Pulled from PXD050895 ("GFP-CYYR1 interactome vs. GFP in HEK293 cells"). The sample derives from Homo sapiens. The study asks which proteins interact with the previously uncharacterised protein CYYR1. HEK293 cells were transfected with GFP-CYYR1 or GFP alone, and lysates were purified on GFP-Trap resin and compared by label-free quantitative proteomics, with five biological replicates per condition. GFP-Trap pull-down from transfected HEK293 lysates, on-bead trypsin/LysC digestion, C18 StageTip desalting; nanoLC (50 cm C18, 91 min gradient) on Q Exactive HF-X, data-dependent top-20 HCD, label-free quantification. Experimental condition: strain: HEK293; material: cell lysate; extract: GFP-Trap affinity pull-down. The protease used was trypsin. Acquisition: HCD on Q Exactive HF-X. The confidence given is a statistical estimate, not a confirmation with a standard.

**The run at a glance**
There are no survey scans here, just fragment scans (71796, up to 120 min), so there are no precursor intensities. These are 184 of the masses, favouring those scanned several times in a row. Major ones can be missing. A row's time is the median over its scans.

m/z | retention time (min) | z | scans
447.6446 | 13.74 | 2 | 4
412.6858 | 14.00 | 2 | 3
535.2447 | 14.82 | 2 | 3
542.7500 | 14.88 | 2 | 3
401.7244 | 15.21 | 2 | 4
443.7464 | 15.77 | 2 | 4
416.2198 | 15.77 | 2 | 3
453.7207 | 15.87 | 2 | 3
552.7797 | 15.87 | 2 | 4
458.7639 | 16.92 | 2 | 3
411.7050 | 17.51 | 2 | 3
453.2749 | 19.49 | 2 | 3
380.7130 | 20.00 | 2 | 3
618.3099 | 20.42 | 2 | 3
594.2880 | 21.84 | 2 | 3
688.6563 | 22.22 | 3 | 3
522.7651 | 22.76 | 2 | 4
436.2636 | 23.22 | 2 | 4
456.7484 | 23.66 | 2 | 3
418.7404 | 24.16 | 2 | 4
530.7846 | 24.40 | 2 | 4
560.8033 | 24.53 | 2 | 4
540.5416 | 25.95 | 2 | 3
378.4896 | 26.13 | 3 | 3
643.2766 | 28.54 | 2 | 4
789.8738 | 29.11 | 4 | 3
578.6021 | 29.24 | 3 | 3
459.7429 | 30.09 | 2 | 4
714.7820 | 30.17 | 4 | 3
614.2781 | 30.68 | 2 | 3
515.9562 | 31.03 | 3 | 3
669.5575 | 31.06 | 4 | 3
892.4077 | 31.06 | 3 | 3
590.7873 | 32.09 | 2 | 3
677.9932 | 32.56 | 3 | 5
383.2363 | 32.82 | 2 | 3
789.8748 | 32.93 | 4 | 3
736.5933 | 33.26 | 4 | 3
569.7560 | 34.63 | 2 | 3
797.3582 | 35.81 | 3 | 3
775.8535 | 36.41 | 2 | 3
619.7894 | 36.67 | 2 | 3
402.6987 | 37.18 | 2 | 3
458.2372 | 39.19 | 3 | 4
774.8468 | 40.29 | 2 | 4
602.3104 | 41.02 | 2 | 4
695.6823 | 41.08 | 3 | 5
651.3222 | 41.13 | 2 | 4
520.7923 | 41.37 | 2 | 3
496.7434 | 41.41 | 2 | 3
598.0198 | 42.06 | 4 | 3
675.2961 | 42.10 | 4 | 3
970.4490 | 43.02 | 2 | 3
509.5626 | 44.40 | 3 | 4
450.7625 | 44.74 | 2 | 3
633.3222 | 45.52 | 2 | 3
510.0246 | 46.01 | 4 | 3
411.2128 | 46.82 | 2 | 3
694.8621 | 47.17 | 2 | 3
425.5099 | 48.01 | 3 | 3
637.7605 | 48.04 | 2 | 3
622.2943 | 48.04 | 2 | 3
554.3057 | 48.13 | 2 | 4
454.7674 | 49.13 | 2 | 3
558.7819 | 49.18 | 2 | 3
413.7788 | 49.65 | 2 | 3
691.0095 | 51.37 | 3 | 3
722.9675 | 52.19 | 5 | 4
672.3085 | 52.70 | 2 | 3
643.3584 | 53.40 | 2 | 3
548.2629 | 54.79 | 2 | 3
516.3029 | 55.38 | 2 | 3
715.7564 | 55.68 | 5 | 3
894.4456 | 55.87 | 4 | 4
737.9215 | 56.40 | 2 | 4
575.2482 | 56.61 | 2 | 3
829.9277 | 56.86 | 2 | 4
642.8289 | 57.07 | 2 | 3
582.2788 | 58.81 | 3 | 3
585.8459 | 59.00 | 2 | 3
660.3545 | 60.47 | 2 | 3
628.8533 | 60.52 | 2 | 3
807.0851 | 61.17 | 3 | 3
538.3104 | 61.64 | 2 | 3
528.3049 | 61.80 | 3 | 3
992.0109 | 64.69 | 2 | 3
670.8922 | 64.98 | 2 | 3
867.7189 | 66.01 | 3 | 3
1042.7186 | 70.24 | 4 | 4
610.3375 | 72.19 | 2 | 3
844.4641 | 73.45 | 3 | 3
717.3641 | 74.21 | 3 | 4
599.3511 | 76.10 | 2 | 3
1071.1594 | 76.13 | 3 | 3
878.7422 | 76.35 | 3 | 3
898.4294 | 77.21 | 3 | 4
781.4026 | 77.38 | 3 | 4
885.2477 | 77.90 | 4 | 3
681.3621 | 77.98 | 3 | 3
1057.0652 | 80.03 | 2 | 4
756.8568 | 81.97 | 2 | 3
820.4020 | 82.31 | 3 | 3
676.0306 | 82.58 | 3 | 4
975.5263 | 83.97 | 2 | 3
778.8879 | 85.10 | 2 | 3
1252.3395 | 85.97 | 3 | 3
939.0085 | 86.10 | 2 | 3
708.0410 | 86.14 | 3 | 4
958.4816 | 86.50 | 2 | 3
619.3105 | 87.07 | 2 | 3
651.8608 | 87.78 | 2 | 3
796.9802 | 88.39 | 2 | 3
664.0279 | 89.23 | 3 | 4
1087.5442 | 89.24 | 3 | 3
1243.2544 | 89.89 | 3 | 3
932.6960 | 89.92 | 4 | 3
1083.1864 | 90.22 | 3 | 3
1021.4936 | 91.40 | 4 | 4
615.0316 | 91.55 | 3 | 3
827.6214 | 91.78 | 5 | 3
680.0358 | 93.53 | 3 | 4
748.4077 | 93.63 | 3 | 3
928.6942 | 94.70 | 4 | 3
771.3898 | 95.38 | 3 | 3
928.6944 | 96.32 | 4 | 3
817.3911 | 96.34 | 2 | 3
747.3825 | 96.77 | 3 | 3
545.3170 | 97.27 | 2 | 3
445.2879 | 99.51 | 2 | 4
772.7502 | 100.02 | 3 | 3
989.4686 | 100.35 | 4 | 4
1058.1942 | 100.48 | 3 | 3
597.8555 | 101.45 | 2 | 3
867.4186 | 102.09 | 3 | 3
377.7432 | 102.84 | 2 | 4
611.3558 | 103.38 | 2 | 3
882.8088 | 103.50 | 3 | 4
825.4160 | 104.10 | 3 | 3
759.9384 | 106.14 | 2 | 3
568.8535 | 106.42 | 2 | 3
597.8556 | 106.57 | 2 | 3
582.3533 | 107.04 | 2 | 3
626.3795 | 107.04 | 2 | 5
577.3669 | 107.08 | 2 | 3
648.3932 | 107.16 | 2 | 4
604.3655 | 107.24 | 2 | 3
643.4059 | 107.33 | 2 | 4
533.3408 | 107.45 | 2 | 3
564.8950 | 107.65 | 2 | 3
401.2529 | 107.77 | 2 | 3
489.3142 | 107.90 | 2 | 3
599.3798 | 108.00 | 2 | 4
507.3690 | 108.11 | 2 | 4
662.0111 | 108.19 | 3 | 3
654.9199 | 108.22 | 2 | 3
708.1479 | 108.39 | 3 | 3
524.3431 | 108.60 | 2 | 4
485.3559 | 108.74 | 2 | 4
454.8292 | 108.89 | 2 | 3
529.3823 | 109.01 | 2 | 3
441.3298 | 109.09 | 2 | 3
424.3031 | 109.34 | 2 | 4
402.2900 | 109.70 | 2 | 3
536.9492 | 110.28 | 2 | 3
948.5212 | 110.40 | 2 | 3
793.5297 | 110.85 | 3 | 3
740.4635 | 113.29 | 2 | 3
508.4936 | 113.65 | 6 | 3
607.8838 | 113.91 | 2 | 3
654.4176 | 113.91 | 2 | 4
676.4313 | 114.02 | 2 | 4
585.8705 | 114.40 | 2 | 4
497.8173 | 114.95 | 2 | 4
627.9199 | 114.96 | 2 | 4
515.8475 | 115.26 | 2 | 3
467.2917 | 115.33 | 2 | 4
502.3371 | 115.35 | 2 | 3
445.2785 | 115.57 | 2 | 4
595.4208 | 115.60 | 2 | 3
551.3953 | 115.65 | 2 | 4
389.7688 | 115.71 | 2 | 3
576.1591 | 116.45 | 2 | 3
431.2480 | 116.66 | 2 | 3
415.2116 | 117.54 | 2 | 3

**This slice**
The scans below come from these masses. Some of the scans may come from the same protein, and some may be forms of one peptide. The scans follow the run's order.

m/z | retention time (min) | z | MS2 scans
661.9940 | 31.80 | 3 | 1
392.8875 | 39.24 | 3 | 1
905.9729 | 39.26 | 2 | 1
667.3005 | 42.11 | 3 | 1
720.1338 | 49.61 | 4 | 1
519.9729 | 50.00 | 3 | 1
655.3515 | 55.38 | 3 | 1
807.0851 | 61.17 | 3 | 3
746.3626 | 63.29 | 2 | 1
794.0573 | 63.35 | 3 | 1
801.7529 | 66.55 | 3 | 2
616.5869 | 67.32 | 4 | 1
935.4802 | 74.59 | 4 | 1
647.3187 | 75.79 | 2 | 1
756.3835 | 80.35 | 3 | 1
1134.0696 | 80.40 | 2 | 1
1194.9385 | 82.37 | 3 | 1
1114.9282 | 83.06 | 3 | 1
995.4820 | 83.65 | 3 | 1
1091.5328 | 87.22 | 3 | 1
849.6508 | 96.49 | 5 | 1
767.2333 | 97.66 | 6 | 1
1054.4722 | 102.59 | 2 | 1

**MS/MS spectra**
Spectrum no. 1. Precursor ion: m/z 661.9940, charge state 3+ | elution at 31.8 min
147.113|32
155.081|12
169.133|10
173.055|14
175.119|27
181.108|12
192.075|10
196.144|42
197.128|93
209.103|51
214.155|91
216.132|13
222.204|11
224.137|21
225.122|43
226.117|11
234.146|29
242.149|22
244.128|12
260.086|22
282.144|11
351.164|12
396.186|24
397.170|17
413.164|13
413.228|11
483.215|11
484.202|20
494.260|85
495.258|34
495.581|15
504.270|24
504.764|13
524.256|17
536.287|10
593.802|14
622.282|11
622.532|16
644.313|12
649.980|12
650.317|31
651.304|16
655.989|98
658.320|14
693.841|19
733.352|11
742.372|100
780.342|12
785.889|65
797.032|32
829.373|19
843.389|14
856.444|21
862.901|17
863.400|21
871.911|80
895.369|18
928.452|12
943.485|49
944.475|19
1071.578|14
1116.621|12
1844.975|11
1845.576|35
Proposed sequence: QLGDSPAEDKSSFKPYSK [0.99]
Protein: Zinc finger protein 703 (ZNF703, Q9H7S9)
Peak annotations: y1 at 147.113 | y2 at 234.146 | y4 at 494.260 | y7 at 856.444 | y8 at 943.485 | y9 at 1071.578 | y9++ at 536.287 | y10++ at 593.802 | y11++ at 658.320 | y12++ at 693.841 | y13++ at 742.372 | y14++ at 785.889 | y15++ at 843.389 | y16++ at 871.911 | y17++ at 928.452 | b2 at 242.149 | y2-H2O at 216.132 | y16-H2O++ at 862.901 | y16-NH3++ at 863.400 | b2-H2O at 224.137 | b2-NH3 at 225.122 | b3-NH3 at 282.144 | b4-H2O at 396.186 | b4-NH3 at 397.170 | b5-H2O at 483.215 | b5-NH3 at 484.202 | b7-H2O at 651.304 | b8-H2O at 780.342 | b9-H2O at 895.369 | a2 at 214.155 | p-H2O+++ at 655.989 | int(GD) at 173.055 | int(DK) at 244.128 | int(GDS) at 260.086 | int(PAED) at 413.164

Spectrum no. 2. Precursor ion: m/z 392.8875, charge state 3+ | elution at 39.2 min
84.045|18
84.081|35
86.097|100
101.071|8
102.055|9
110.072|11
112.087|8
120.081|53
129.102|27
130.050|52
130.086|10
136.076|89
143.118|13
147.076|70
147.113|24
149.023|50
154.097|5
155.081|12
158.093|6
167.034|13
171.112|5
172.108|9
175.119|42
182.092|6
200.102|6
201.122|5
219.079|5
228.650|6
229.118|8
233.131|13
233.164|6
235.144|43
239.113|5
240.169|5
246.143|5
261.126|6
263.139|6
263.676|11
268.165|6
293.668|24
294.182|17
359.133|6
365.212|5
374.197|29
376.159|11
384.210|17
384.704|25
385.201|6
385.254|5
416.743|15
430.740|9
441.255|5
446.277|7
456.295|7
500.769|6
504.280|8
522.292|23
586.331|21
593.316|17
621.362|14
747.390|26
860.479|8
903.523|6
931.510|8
Proposed sequence: RHEGLPGLAVQ [0.99]
Protein: Fatty acid synthase (FASN, P49327)
Peak annotations: y1 at 147.076 | y2 at 246.143 | b5 at 593.316 | b7 at 747.390 | b7++ at 374.197 | b8 at 860.479 | b8++ at 430.740 | b9 at 931.510 | y1-NH3 at 130.050 | y2-NH3 at 229.118 | int(GLP) at 268.165 | Imm-E-H2O at 84.045 | Imm-L/I at 86.097 | Imm-Q at 101.071 | Imm-E at 102.055 | Imm-H at 110.072 | Imm-R-NH3 at 112.087

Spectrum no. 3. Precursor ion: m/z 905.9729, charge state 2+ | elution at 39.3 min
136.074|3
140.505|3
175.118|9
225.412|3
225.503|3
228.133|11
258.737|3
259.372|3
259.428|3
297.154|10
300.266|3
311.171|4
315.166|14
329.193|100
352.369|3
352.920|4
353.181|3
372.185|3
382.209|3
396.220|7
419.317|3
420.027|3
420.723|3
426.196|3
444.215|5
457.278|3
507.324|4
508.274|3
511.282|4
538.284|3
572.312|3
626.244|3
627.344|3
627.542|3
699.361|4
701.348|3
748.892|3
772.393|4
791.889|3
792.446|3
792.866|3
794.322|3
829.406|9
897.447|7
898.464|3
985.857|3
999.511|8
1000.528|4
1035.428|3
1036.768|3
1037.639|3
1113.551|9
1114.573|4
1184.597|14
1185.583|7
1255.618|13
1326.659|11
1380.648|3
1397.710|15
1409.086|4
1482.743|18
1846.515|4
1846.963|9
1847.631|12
Proposed sequence: LNSVAAAANGLGAEKDPGR [0.99]
Protein: Zinc finger protein 703 (ZNF703, Q9H7S9)
Peak annotations: y1 at 175.118 | y3 at 329.193 | y4 at 444.215 | y5 at 572.312 | y6 at 701.348 | y7 at 772.393 | y8 at 829.406 | y10 at 999.511 | y11 at 1113.551 | y12 at 1184.597 | y13 at 1255.618 | y14 at 1326.659 | y15 at 1397.710 | y15++ at 699.361 | y16++ at 748.892 | b2 at 228.133 | b3 at 315.166 | b7 at 627.344 | b16 at 1482.743 | b3-H2O at 297.154 | b4-H2O at 396.220 | p-NH3++ at 897.447 | int(NSVA) at 372.185

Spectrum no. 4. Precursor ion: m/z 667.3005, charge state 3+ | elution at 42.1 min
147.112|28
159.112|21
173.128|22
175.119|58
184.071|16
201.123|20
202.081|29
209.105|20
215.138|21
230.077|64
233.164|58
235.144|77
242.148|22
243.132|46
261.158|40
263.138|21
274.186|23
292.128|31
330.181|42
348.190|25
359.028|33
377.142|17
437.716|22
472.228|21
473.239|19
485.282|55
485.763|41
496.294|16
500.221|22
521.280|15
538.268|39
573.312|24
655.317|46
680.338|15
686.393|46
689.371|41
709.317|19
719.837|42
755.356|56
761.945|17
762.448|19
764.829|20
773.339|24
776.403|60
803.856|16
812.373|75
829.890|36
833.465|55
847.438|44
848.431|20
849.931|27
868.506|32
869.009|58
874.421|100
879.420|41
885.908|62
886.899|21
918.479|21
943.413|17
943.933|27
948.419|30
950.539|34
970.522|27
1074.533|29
Proposed sequence: NDFNAEYSEYRDLHAR [0.99]
Protein: RNA polymerase II elongation factor ELL (ELL, P55199)
Peak annotations: y1 at 175.119 | y4 at 496.294 | y10++ at 655.317 | y11++ at 719.837 | y12++ at 755.356 | y13++ at 812.373 | y14++ at 885.908 | y15++ at 943.413 | b2 at 230.077 | b3 at 377.142 | y13-NH3++ at 803.856 | a2 at 202.081
Probably mixed in: AGYAHFLNVQGR (2+, m/z 666.84): b3 at 292.128 | b5 at 500.221 | y5 at 573.312 | y6 at 686.393 | y7 at 833.465 | b8 at 874.421 | y8 at 970.522

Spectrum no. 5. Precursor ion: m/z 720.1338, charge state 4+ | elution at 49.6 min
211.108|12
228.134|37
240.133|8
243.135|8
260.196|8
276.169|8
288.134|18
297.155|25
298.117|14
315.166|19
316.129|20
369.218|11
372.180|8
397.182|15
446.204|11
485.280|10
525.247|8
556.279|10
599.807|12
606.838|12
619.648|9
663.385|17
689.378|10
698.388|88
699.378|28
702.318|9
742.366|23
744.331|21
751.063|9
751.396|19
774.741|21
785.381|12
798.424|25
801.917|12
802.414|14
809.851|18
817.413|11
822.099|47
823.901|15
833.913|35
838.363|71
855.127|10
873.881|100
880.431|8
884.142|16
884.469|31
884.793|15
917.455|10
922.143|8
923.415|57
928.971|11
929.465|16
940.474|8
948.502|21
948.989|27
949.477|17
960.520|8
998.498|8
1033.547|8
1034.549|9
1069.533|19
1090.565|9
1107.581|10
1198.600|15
Proposed sequence: LNSVAAAANGLGAEKDPGRSAPGAASAAAALK [0.90]
Protein: Zinc finger protein 703 (ZNF703, Q9H7S9)
Peak annotations: y2 at 260.196 | y19++ at 884.469 | y21++ at 948.502 | y23++ at 1033.547 | y23+++ at 689.378 | y24++ at 1090.565 | y25+++ at 751.063 | y26+++ at 774.741 | y27+++ at 798.424 | y28+++ at 822.099 | y29+++ at 855.127 | y30+++ at 884.142 | y31+++ at 922.143 | b2 at 228.134 | b3 at 315.166 | b5 at 485.280 | b8 at 698.388 | b20++ at 940.474 | b27+++ at 802.414 | b2-NH3 at 211.108 | b3-H2O at 297.155 | y25+++ isotope at 751.396

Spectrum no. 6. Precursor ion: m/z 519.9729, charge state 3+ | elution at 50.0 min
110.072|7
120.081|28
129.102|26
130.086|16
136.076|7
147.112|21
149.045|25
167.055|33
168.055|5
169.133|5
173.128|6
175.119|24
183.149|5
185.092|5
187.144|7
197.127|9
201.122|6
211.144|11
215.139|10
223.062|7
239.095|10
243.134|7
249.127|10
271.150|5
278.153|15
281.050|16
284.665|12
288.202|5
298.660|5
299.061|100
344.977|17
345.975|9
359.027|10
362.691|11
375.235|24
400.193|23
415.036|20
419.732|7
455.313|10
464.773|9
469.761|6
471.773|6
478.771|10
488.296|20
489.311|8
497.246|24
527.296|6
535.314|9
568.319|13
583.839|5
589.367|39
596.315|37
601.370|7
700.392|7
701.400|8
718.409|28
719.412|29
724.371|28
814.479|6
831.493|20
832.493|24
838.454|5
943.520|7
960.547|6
Proposed sequence: RGLKPSCTIIPLMK at M+1 [0.90]
Protein: Fatty acid synthase (FASN, P49327)
Peak annotations: y1 at 147.112 | y2 at 278.153 | y4 at 488.296 | y5 at 601.370 | b4 at 455.313 | b9++ at 478.771 | b10++ at 535.314 | b11++ at 583.839 | y1-H2O at 129.102 | y1-NH3 at 130.086 | b9-H2O++ at 469.761

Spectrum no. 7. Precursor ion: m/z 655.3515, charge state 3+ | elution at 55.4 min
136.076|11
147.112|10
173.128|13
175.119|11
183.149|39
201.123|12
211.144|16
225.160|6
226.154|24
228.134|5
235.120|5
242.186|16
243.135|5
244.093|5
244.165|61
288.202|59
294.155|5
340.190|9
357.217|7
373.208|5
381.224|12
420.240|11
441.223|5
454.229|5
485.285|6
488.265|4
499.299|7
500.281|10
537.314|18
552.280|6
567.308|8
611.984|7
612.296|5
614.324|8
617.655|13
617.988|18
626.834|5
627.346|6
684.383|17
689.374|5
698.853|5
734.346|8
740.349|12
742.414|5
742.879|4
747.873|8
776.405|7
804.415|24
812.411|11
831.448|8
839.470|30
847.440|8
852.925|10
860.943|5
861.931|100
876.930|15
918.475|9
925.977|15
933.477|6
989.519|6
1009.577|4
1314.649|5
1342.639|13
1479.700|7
Proposed sequence: LKDLSRFDASFFGVHPK [0.99]
Protein: Fatty acid synthase (FASN, P49327)
Peak annotations: y1 at 147.112 | y2 at 244.165 | y3 at 381.224 | y5 at 537.314 | y6 at 684.383 | y7 at 831.448 | y8 at 918.475 | y9 at 989.519 | y13++ at 747.873 | y14++ at 804.415 | y15++ at 861.931 | y16++ at 925.977 | y16+++ at 617.655 | b2 at 242.186 | b3 at 357.217 | b8++ at 488.265 | b13++ at 742.879 | b15++ at 860.943 | y2-H2O at 226.154 | y15-H2O++ at 852.925 | b2-NH3 at 225.160 | b3-NH3 at 340.190 | int(LS-CO) at 173.128 | int(LS) at 201.123 | int(HP) at 235.120 | int(GVH) at 294.155 | int(FGVH) at 441.223 | y16+++ isotope at 617.988

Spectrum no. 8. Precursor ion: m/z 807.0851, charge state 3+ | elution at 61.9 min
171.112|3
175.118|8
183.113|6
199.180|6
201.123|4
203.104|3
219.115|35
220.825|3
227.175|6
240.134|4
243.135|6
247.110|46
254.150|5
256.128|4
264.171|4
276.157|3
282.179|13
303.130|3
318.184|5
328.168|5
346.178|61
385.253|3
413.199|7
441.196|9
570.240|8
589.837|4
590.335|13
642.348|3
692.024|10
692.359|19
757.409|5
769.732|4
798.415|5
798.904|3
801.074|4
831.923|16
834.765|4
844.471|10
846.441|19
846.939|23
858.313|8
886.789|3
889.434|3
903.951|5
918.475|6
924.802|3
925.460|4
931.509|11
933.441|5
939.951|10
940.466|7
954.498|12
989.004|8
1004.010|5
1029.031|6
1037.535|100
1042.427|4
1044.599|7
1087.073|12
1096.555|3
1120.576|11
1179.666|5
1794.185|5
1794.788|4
Proposed sequence: M[Oxidation]VVPGLDGAQIPRDPSQQELPR [0.90]
Protein: Fatty acid synthase (FASN, P49327)
Peak annotations: y1 at 175.118 | y3 at 385.253 | y5 at 642.348 | y8 at 954.498 | y15++ at 846.441 | y16++ at 903.951 | y18++ at 989.004 | y19++ at 1037.535 | y19+++ at 692.024 | y20++ at 1087.073 | b2 at 247.110 | b3 at 346.178 | b17++ at 889.434 | y19-NH3++ at 1029.031 | b2-CH4SO at 183.113 | b3-CH4SO at 282.179 | b3-H2O at 328.168 | a2 at 219.115 | a3 at 318.184 | p-H2O+++ at 801.074 | int(GL) at 171.112 | int(EL) at 243.135 | int(VPG) at 254.150 | y19+++ isotope at 692.359 | y15++ isotope at 846.939

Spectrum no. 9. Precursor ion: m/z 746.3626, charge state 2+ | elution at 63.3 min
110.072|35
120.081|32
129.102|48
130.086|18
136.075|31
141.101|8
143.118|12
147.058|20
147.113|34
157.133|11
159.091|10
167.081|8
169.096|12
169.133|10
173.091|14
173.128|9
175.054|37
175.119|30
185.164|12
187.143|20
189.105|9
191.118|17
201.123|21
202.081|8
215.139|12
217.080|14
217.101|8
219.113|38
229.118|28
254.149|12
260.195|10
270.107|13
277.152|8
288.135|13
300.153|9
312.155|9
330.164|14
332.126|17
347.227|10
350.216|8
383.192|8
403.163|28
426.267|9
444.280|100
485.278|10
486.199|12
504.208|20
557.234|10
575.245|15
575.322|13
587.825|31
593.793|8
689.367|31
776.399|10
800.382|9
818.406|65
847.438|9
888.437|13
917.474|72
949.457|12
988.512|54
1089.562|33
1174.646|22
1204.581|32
Proposed sequence: ACLDTAVENMPSLK [0.99]
Protein: Fatty acid synthase (FASN, P49327)
Peak annotations: y1 at 147.113 | y2 at 260.195 | y3 at 347.227 | y4 at 444.280 | y5 at 575.322 | y6 at 689.367 | y7 at 818.406 | y8 at 917.474 | y9 at 988.512 | y10 at 1089.562 | y11 at 1204.581 | b2 at 175.054 | b3 at 288.135 | b4 at 403.163 | b5 at 504.208 | b6 at 575.245 | y1-H2O at 129.102 | y1-NH3 at 130.086 | y4-H2O at 426.267 | y7-H2O at 800.382 | y11-H2O++ at 593.793 | b5-H2O at 486.199 | b6-H2O at 557.234 | a2 at 147.058 | int(TA) at 173.091 | int(SL-CO) at 173.128 | int(CL-CO) at 189.105 | int(SL) at 201.123 | int(DT) at 217.080 | int(CL) at 217.101 | int(LD) at 229.118 | int(AVE) at 300.153 | int(LDT-H2O) at 312.155 | int(LDT) at 330.164 | int(CLD) at 332.126

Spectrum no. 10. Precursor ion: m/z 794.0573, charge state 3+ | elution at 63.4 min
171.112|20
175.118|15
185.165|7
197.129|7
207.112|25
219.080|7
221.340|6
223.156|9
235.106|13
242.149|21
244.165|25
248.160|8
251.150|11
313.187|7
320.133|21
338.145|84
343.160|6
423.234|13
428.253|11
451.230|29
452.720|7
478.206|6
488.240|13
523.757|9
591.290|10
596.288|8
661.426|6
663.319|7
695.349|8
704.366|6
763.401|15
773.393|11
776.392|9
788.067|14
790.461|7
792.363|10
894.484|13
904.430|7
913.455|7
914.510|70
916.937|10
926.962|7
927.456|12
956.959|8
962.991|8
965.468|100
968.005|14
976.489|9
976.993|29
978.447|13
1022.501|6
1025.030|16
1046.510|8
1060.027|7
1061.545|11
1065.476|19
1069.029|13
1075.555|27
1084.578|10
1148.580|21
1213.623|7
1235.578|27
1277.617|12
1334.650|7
Proposed sequence: EAHLPPGAMAAVGLSWEECKQR [0.99]
Protein: Fatty acid synthase (FASN, P49327)
Peak annotations: y1 at 175.118 | y5 at 663.319 | y6 at 792.363 | y7 at 978.447 | y8 at 1065.476 | y10 at 1235.578 | y11 at 1334.650 | y17++ at 916.937 | y18++ at 965.468 | b3 at 338.145 | b4 at 451.230 | b8 at 773.393 | b9 at 904.430 | b9++ at 452.720 | b10++ at 488.240 | b11 at 1046.510 | b11++ at 523.757 | y18-NH3++ at 956.959 | b3-H2O at 320.133 | a4 at 423.234 | int(AV) at 171.112 | int(HL-CO) at 223.156 | int(AAV) at 242.149 | int(HL) at 251.150

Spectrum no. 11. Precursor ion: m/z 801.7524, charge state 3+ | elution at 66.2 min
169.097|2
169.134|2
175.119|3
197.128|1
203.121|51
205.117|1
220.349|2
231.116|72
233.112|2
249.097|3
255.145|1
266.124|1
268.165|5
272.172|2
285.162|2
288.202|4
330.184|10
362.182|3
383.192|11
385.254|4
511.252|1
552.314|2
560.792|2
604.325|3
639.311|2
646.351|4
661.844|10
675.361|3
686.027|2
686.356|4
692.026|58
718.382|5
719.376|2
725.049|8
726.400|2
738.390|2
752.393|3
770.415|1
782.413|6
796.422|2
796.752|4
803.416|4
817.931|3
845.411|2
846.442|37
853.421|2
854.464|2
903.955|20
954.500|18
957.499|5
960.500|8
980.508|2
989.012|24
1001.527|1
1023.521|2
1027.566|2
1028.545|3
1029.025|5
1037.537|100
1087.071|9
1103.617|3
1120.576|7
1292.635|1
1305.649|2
Against scan 8, this peptide measures about 16.00 Da lighter. The peaks in common include that scan's y3, y8, y15++, y16++, y18++, y19++, y19+++ and y20++. Moved by the same mass: scan 8's b2 to 231.116, b3 to 330.184.
Proposed sequence: MVVPGLDGAQIPRDPSQQELPR [0.99]
Protein: Fatty acid synthase (FASN, P49327)
Peak annotations: y1 at 175.119 | y2 at 272.172 | y3 at 385.254 | y6 at 770.415 | y8 at 954.500 | y11++ at 661.844 | y12++ at 718.382 | y13++ at 782.413 | y14++ at 817.931 | y15++ at 846.442 | y16++ at 903.955 | y17++ at 960.500 | y18++ at 989.012 | y19++ at 1037.537 | y19+++ at 692.026 | y20++ at 1087.071 | y20+++ at 725.049 | b2 at 231.116 | b3 at 330.184 | y2-NH3 at 255.145 | y11-NH3 at 1305.649 | y19-NH3++ at 1029.025 | a2 at 203.121 | int(VP-CO) at 169.134 | int(VP) at 197.128 | int(PGL) at 268.165 | int(PGLD) at 383.192 | int(PGLDGA) at 511.252

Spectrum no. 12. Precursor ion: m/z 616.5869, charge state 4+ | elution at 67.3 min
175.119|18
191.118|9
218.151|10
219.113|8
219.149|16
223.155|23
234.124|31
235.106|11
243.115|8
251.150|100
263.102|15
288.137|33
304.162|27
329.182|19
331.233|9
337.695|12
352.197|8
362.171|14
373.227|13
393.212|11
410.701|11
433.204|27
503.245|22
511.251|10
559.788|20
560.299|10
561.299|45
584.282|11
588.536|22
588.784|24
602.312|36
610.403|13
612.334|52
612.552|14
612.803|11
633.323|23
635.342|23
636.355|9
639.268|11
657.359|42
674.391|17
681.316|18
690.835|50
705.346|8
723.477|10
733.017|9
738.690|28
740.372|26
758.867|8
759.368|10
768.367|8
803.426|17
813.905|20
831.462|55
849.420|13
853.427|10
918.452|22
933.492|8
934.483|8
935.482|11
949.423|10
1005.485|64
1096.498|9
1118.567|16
Proposed sequence: KSPLALLAQTCSQIGKPDPPPSSK [0.60]; else something unlisted [0.40]
Protein: Zinc finger protein 703 (ZNF703, Q9H7S9), if the peptide is right
Peak annotations: y6 at 612.334 | b6 at 610.403 | b7 at 723.477 | y9-H2O at 934.483 | y9-NH3 at 935.482 | y18-H2O++ at 918.452

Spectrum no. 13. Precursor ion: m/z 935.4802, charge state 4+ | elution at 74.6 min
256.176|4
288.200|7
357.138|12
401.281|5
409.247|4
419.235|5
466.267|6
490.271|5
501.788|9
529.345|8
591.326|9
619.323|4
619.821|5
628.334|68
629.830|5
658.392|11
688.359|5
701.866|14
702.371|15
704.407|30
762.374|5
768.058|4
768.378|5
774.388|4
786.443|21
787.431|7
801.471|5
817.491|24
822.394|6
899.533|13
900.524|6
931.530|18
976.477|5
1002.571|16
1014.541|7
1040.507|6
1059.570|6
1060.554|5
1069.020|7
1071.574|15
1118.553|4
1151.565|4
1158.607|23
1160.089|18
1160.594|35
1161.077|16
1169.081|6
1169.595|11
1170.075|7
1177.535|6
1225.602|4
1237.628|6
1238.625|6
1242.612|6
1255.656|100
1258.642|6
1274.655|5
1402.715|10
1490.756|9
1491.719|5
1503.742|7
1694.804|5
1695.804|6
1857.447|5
Proposed sequence: RVYATILNAGTNTDGFKEQGVTFPSGDIQEQLIR [0.99]
Protein: Fatty acid synthase (FASN, P49327)
Peak annotations: y2 at 288.200 | y3 at 401.281 | y4 at 529.345 | y5 at 658.392 | y6 at 786.443 | y7 at 899.533 | y8 at 1014.541 | y9 at 1071.574 | y10 at 1158.607 | y11 at 1255.656 | y11++ at 628.334 | y12 at 1402.715 | y12++ at 701.866 | y13 at 1503.742 | y22+++ at 822.394 | b2 at 256.176 | b3 at 419.235 | b4 at 490.271 | b5 at 591.326 | b6 at 704.407 | b7 at 817.491 | b7++ at 409.247 | b8 at 931.530 | b8++ at 466.267 | b9 at 1002.571 | b9++ at 501.788 | b10 at 1059.570 | b12 at 1274.655 | b13++ at 688.359 | b14 at 1490.756 | b15++ at 774.388 | b18++ at 976.477 | b19++ at 1040.507 | b20++ at 1069.020 | b21++ at 1118.553 | b22++ at 1169.081 | b23++ at 1242.612 | y11-H2O at 1237.628 | y11-NH3 at 1238.625 | y11-H2O++ at 619.323 | y11-NH3++ at 619.821 | b22-H2O++ at 1160.089 | b22-NH3++ at 1160.594 | int(PSGD) at 357.138 | y12++ isotope at 702.371

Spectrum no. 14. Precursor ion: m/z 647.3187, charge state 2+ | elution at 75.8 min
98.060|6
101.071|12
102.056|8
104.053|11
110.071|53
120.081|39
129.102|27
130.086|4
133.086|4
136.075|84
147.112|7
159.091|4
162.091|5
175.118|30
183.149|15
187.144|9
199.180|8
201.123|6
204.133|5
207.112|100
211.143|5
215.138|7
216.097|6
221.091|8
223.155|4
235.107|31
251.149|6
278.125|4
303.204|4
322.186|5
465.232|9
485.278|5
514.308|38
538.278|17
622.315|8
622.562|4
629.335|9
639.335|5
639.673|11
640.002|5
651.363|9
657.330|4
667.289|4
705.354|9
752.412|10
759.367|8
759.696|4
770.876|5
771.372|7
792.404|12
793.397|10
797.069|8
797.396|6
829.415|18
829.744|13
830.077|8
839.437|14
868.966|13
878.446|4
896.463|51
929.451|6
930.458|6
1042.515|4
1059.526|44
Proposed sequence: SFYGSTLFLCR [0.99]
Protein: Fatty acid synthase (FASN, P49327)
Peak annotations: y1 at 175.118 | y2 at 278.125 | y4 at 538.278 | y5 at 651.363 | y6 at 752.412 | y7 at 839.437 | y8 at 896.463 | y9 at 1059.526 | b2 at 235.107 | y8-H2O at 878.446 | a2 at 207.112 | int(TL-CO) at 187.144 | int(TL) at 215.138 | int(YG) at 221.091 | Imm-F at 120.081 | Imm-Y at 136.075

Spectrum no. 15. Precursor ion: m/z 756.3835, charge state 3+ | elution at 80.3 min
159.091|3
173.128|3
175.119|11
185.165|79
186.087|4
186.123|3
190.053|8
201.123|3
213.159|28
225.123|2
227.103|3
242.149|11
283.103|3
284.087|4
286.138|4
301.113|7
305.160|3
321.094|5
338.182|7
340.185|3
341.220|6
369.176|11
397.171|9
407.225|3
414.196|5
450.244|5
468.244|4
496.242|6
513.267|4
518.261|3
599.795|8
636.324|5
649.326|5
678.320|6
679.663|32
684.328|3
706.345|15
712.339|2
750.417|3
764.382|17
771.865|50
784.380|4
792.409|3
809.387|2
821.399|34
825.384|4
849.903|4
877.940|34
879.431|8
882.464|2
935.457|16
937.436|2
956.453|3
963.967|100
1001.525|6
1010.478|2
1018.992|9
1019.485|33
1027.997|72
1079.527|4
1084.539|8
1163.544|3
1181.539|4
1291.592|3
Proposed sequence: VLQGDLVMNVYRDGAWGAFR [0.99]
Protein: Fatty acid synthase (FASN, P49327)
Peak annotations: y1 at 175.119 | y4 at 450.244 | y5 at 636.324 | y7 at 764.382 | y9++ at 518.261 | y10++ at 599.795 | y11++ at 649.326 | y12++ at 706.345 | y13++ at 771.865 | y14++ at 821.399 | y15++ at 877.940 | y16++ at 935.457 | y17++ at 963.967 | y18++ at 1027.997 | y19++ at 1084.539 | b2 at 213.159 | b3 at 341.220 | b5 at 513.267 | y2-NH3 at 305.160 | y10-NH3 at 1181.539 | y18-H2O++ at 1018.992 | y18-NH3++ at 1019.485 | b5-NH3 at 496.242 | a2 at 185.165 | int(QG) at 186.087 | int(LQ) at 242.149 | int(GDL) at 286.138 | int(QGD) at 301.113 | int(LQGD) at 414.196 | Imm-W at 159.091

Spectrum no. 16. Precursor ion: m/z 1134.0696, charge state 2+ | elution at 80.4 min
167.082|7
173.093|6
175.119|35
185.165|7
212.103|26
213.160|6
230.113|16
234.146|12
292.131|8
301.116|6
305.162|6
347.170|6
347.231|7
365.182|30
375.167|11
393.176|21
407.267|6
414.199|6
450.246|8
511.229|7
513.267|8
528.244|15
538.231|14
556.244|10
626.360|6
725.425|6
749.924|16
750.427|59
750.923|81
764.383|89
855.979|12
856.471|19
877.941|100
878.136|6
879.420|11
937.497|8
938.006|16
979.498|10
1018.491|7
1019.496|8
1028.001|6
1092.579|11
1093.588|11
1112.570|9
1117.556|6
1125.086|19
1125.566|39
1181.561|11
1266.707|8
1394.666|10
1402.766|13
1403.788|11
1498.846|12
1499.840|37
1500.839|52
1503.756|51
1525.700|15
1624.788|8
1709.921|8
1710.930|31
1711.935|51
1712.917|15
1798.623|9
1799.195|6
The same neutral mass as scan 15, at another charge and at about the same time. Shared peaks include scan 15's b2, b5, y1, y4, y7, y15++ and y18++.
Proposed sequence: VLQGDLVMNVYRDGAWGAFR [0.90]
Protein: Fatty acid synthase (FASN, P49327)
Peak annotations: y1 at 175.119 | y4 at 450.246 | y7 at 764.383 | y8 at 879.420 | y15++ at 877.941 | y18++ at 1028.001 | b2 at 213.160 | b5 at 513.267 | b6 at 626.360 | b7 at 725.425 | b8 at 856.471 | b13 at 1503.756 | y2-NH3 at 305.162 | y9-NH3 at 1018.491 | y10-NH3 at 1181.561 | y12-NH3 at 1394.666 | y13-NH3 at 1525.700 | y14-NH3 at 1624.788 | y18-NH3++ at 1019.496 | a2 at 185.165 | p-H2O++ at 1125.086 | p-NH3++ at 1125.566 | int(QGD) at 301.116 | int(LQGD) at 414.199
Probably mixed in: TAGYYPNPPLVLSSDETLISK (2+, m/z 1133.09): b2 at 173.093 | b3 at 230.113 | y2 at 234.146 | y3 at 347.231 | b4 at 393.176 | b5 at 556.244 | y9 at 979.498 | y10 at 1092.579 | y14 at 1498.846

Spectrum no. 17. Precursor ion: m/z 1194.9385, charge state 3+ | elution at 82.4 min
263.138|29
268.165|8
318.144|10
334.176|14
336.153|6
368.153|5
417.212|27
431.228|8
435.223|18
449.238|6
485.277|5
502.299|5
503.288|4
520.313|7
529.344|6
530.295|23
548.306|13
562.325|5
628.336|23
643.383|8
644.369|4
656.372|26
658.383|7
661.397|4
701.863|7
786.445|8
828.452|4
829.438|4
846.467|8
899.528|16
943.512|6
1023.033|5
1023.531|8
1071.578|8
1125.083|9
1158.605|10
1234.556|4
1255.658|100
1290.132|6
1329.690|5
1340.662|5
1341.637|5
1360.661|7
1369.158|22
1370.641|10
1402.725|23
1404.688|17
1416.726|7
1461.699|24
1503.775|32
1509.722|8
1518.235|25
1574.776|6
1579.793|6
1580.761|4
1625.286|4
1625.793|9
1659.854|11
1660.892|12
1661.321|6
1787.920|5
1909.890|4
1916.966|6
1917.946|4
Relative to scan 13, this peptide measures about 156.10 Da lighter. The peaks in common include that scan's y7, y9, y10, y11, y11++, y12, y12++ and y13. Shifted by that mass: that scan's b3 to 263.138 (b2 here), b4 to 334.176 (b3 here), b5 to 435.223 (b4 here), b6 to 548.306 (b5 here), b7 to 661.397 (b6 here).
Proposed sequence: VYATILNAGTNTDGFKEQGVTFPSGDIQEQLIR [0.99]
Protein: Fatty acid synthase (FASN, P49327)
Peak annotations: y4 at 529.344 | y5 at 658.383 | y6 at 786.445 | y7 at 899.528 | y9 at 1071.578 | y10 at 1158.605 | y11 at 1255.658 | y11++ at 628.336 | y12 at 1402.725 | y12++ at 701.863 | y13 at 1503.775 | y15 at 1659.854 | y16 at 1787.920 | y17 at 1916.966 | y18++ at 1023.033 | y20++ at 1125.083 | y23++ at 1290.132 | y24++ at 1340.662 | y25++ at 1369.158 | y26++ at 1404.688 | y27++ at 1461.699 | y28++ at 1518.235 | y29++ at 1574.776 | b2 at 263.138 | b3 at 334.176 | b4 at 435.223 | b5 at 548.306 | b6 at 661.397 | b8 at 846.467 | y25-NH3++ at 1360.661 | y28-NH3++ at 1509.722 | b4-H2O at 417.212 | b5-H2O at 530.295 | b6-H2O at 643.383 | b8-H2O at 828.452 | b8-NH3 at 829.438 | a5 at 520.313 | int(YAT-H2O) at 318.144 | int(YAT) at 336.153 | int(YATI) at 449.238 | y18++ isotope at 1023.531

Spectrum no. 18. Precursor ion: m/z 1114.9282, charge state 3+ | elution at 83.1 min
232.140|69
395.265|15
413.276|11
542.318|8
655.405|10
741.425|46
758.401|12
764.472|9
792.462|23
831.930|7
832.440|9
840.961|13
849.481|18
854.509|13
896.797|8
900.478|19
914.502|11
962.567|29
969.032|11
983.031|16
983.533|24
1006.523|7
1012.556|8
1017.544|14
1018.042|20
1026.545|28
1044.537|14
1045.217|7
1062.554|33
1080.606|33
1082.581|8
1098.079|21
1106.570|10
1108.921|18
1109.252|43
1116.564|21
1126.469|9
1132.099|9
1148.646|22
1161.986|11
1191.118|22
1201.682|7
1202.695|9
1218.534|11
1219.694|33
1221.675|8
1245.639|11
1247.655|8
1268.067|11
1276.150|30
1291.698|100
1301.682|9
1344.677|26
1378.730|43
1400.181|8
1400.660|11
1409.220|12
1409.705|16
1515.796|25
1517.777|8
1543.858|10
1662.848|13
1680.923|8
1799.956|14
Proposed sequence: VLLSLEHGLWAPNLHFHSPNPEIPALLDGR [0.99]
Protein: Fatty acid synthase (FASN, P49327)
Peak annotations: y2 at 232.140 | y7 at 741.425 | y8 at 854.509 | y10 at 1080.606 | y12 at 1291.698 | y13 at 1378.730 | y14 at 1515.796 | y14++ at 758.401 | y15 at 1662.848 | y15++ at 831.930 | y19++ at 1062.554 | y20++ at 1098.079 | y21++ at 1191.118 | y22++ at 1247.655 | y23++ at 1276.150 | y24++ at 1344.677 | y25++ at 1409.220 | y27+++ at 1006.523 | b4 at 413.276 | b6 at 655.405 | b7 at 792.462 | b8 at 849.481 | b9 at 962.567 | b10 at 1148.646 | b11 at 1219.694 | b14 at 1543.858 | b15 at 1680.923 | b15++ at 840.961 | b16++ at 914.502 | b17++ at 983.031 | b18++ at 1026.545 | b20++ at 1132.099 | b23++ at 1301.682 | b4-H2O at 395.265 | b11-H2O at 1201.682 | b15-NH3++ at 832.440 | b18-H2O++ at 1017.544 | b18-NH3++ at 1018.042 | p-H2O+++ at 1108.921 | p-NH3+++ at 1109.252 | b17++ isotope at 983.533 | b11-H2O isotope at 1202.695

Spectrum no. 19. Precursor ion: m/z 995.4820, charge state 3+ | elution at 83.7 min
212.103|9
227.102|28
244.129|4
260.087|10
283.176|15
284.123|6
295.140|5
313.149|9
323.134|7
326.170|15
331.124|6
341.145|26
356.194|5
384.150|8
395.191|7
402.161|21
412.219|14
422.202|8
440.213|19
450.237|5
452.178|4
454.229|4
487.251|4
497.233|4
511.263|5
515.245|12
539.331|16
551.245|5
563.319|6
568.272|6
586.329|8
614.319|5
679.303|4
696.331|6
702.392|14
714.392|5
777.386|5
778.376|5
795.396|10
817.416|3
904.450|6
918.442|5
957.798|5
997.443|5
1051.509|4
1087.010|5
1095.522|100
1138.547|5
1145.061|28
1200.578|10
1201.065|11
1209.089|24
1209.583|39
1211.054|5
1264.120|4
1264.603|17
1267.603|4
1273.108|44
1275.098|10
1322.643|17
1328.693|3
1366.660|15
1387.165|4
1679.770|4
Proposed sequence: GGPEVQQVPAGERPLWFICS[Dehydrated]GM[Oxidation]GTQWR [0.20]; else GGPEVQQVPAGERPLWFICSGM[Oxidation]GT[Dehydrated]QWR [0.15]; else something unlisted [0.65]
Protein: Fatty acid synthase (FASN, P49327), if the peptide is right
Peak annotations, assuming the first: y14 at 1679.770 | y15++ at 918.442 | y19++ at 1095.522 | y20++ at 1145.061 | y21++ at 1209.089 | y22++ at 1273.108 | y23++ at 1322.643 | y24++ at 1387.165 | b3 at 212.103 | b4 at 341.145 | b5 at 440.213 | b6 at 568.272 | b7 at 696.331 | b8 at 795.396 | y19-NH3++ at 1087.010 | y21-NH3++ at 1200.578 | y22-H2O++ at 1264.120 | y22-NH3++ at 1264.603 | b4-H2O at 323.134 | b5-H2O at 422.202 | b6-NH3 at 551.245 | b7-NH3 at 679.303 | b8-H2O at 777.386 | b8-NH3 at 778.376 | a4 at 313.149 | a5 at 412.219 | int(PE) at 227.102 | int(GPE) at 284.123 | int(PEV) at 326.170 | int(VQQ) at 356.194 | int(PEVQ) at 454.229 | int(PAGER) at 511.263 | y21++ isotope at 1209.583

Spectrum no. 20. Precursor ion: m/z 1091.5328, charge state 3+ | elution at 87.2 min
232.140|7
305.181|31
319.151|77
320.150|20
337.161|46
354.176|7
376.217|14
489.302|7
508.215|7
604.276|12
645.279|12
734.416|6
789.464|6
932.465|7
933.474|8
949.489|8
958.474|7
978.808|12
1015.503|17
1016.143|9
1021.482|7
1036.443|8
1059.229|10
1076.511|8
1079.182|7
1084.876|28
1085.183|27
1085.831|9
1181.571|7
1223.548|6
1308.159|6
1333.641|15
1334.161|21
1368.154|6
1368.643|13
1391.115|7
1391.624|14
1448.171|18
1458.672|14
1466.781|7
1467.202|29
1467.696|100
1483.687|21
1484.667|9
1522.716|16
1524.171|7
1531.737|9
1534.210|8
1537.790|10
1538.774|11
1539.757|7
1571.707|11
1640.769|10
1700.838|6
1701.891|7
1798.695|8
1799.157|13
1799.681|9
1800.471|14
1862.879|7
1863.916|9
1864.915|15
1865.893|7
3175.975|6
Proposed sequence: HAQPTCPGAQLCTVYYASLN[Deamidated]FRDIMLATGK at M+2 [0.90]
Protein: Fatty acid synthase (FASN, P49327)
Peak annotations: y3 at 305.181 | y4 at 376.217 | y5 at 489.302 | y13 at 1466.781 | y14 at 1537.790 | y15 at 1700.838 | y16 at 1863.916 | y16++ at 932.465 | y25++ at 1368.643 | y27++ at 1467.696 | y27+++ at 978.808 | y28++ at 1531.737 | b3 at 337.161 | b12++ at 604.276 | b25++ at 1391.624 | b26++ at 1448.171 | b27++ at 1483.687 | b28++ at 1534.210 | y24-H2O++ at 1308.159 | y27-H2O++ at 1458.672 | y28-H2O++ at 1522.716 | b3-H2O at 319.151 | p-H2O+++ at 1084.876 | p-NH3+++ at 1085.183 | int(PGAQ) at 354.176 | y16 isotope at 1864.915

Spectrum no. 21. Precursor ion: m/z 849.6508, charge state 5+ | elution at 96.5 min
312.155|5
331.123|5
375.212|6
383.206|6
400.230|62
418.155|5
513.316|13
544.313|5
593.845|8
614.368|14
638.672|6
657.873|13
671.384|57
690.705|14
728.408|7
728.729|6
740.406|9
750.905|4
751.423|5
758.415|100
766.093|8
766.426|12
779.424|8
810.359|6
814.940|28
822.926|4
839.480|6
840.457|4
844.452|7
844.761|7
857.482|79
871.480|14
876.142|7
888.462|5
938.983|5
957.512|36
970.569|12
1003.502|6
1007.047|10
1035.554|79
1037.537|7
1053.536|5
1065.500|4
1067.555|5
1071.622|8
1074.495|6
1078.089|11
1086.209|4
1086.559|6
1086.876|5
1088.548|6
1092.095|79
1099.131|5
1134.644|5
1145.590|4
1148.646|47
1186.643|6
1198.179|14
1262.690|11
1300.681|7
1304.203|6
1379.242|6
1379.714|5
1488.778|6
Proposed sequence: RRHEGLPGLAVQWGAIGDVGILVETMSTNDTIVSGTLPQR [0.99]
Protein: Fatty acid synthase (FASN, P49327)
Peak annotations: y3 at 400.230 | y4 at 513.316 | y5 at 614.368 | y6 at 671.384 | y7 at 758.415 | y8 at 857.482 | y9 at 970.569 | y10 at 1071.622 | y11 at 1186.643 | y12 at 1300.681 | y14 at 1488.778 | b6++ at 375.212 | b10++ at 544.313 | b11++ at 593.845 | b12++ at 657.873 | b13++ at 750.905 | b14++ at 779.424 | b15++ at 814.940 | b16++ at 871.480 | b18++ at 957.512 | b18+++ at 638.672 | b19++ at 1007.047 | b20++ at 1035.554 | b20+++ at 690.705 | b21++ at 1092.095 | b21+++ at 728.408 | b22++ at 1148.646 | b22+++ at 766.093 | b23++ at 1198.179 | b24++ at 1262.690 | y3-NH3 at 383.206 | y7-H2O at 740.406 | y8-H2O at 839.480 | y8-NH3 at 840.457 | b25-H2O++ at 1304.203 | int(TND) at 331.123 | int(STND) at 418.155 | b22+++ isotope at 766.426

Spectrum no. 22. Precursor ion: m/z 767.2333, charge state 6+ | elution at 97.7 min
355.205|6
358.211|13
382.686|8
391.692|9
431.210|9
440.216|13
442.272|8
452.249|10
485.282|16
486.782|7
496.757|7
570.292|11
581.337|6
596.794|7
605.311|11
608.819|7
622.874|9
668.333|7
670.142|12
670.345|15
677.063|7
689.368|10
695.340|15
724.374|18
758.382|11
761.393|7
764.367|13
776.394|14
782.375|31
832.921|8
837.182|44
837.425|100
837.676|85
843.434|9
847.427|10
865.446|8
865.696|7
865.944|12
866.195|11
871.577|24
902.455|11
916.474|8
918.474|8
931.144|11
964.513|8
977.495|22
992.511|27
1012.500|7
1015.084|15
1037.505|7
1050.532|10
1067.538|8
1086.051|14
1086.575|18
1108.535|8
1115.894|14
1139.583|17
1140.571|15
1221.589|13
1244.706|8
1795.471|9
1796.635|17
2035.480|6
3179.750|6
Proposed sequence: RPTPQDSPIFLPVDDTSFRWVESLKGILADEDSSRPVWLK at M+1 [0.35]; else something unlisted [0.65]
Protein: Fatty acid synthase (FASN, P49327), if the peptide is right
Peak annotations: y8++ at 486.782 | y10++ at 608.819 | y13++ at 758.382 | y15++ at 843.434 | y27+++ at 1050.532 | y29+++ at 1115.894 | b3 at 355.205 | b6 at 695.340 | b7 at 782.375 | b7++ at 391.692 | b8++ at 440.216 | b9 at 992.511 | b9++ at 496.757 | b10 at 1139.583 | b10++ at 570.292 | b7-H2O at 764.367 | b7-H2O++ at 382.686 | b8-H2O++ at 431.210 | a9 at 964.513 | int(PIF) at 358.211

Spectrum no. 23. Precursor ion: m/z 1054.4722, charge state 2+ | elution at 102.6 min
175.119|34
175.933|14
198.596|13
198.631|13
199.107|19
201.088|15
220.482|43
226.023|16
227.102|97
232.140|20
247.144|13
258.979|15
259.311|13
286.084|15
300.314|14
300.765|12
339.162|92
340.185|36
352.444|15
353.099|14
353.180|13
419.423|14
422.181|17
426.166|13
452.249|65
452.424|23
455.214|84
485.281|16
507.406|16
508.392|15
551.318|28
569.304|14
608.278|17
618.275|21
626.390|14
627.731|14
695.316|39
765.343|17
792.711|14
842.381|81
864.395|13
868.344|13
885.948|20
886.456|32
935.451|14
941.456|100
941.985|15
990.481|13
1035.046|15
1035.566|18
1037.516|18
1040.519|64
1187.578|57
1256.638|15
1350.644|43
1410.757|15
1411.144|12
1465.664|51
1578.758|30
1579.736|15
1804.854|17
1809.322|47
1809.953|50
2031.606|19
Proposed sequence: EACPELDYFVVFSSVSCGR [0.99]
Protein: Fatty acid synthase (FASN, P49327)
Peak annotations: y1 at 175.119 | y2 at 232.140 | y4 at 422.181 | y6 at 608.278 | y7 at 695.316 | y8 at 842.381 | y9 at 941.456 | y10 at 1040.519 | y11 at 1187.578 | y12 at 1350.644 | y13 at 1465.664 | y14 at 1578.758 | y16 at 1804.854 | b2 at 201.088 | b3-H2O at 286.084 | int(PEL) at 340.185 | int(DYF) at 426.166 | int(PELD) at 455.214 | int(PELDY) at 618.275 | int(PELDYF) at 765.343

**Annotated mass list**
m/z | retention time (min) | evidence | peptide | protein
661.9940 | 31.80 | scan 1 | QLGDSPAEDKSSFKPYSK | ZNF703
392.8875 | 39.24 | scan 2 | RHEGLPGLAVQ | FASN
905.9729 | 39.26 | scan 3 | LNSVAAAANGLGAEKDPGR | ZNF703
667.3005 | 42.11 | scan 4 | NDFNAEYSEYRDLHAR | ELL
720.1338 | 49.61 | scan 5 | LNSVAAAANGLGAEKDPGRSAPGAASAAAALK | ZNF703
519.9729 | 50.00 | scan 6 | RGLKPSCTIIPLMK at M+1 | FASN
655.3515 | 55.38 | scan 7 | LKDLSRFDASFFGVHPK | FASN
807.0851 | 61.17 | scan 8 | M[Oxidation]VVPGLDGAQIPRDPSQQELPR | FASN
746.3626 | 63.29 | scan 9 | ACLDTAVENMPSLK | FASN
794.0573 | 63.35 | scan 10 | EAHLPPGAMAAVGLSWEECKQR | FASN
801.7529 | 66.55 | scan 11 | MVVPGLDGAQIPRDPSQQELPR | FASN
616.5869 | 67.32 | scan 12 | KSPLALLAQTCSQIGKPDPPPSSK (uncertain) | ZNF703, if the peptide is right
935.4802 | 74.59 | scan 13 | RVYATILNAGTNTDGFKEQGVTFPSGDIQEQLIR | FASN
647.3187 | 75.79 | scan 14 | SFYGSTLFLCR | FASN
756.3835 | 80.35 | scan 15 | VLQGDLVMNVYRDGAWGAFR | FASN
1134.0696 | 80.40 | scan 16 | VLQGDLVMNVYRDGAWGAFR | FASN
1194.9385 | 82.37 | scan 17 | VYATILNAGTNTDGFKEQGVTFPSGDIQEQLIR | FASN
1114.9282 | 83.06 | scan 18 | VLLSLEHGLWAPNLHFHSPNPEIPALLDGR | FASN
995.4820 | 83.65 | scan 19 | GGPEVQQVPAGERPLWFICS[Dehydrated]GM[Oxidation]GTQWR (only a guess) | FASN, if the peptide is right
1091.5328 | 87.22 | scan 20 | HAQPTCPGAQLCTVYYASLN[Deamidated]FRDIMLATGK at M+2 | FASN
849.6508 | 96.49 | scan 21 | RRHEGLPGLAVQWGAIGDVGILVETMSTNDTIVSGTLPQR | FASN
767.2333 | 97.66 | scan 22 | RPTPQDSPIFLPVDDTSFRWVESLKGILADEDSSRPVWLK at M+1 (only a guess) | FASN, if the peptide is right
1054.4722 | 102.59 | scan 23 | EACPELDYFVVFSSVSCGR | FASN

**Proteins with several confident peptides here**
- Scans 1, 3 and 5: 3 peptides of Zinc finger protein 703 (ZNF703, Q9H7S9). These scans cover residues 110-159 of its 590 residues. Scan 12 may belong here too.
- Scans 2, 6, 7, 8, 9, 10, 11, 13, 14, 15, 16, 17, 18, 20, 21 and 23: 14 peptides of Fatty acid synthase (FASN, P49327). These scans cover residues 54-70, 241-274, 344-373, 612-633, 773-786, 1159-1180, 1226-1239, 1394-1404, 1496-1515, 1553-1582, 2008-2026 and 2048-2087 of its 2511 residues. Scans 19 and 22 may belong here too.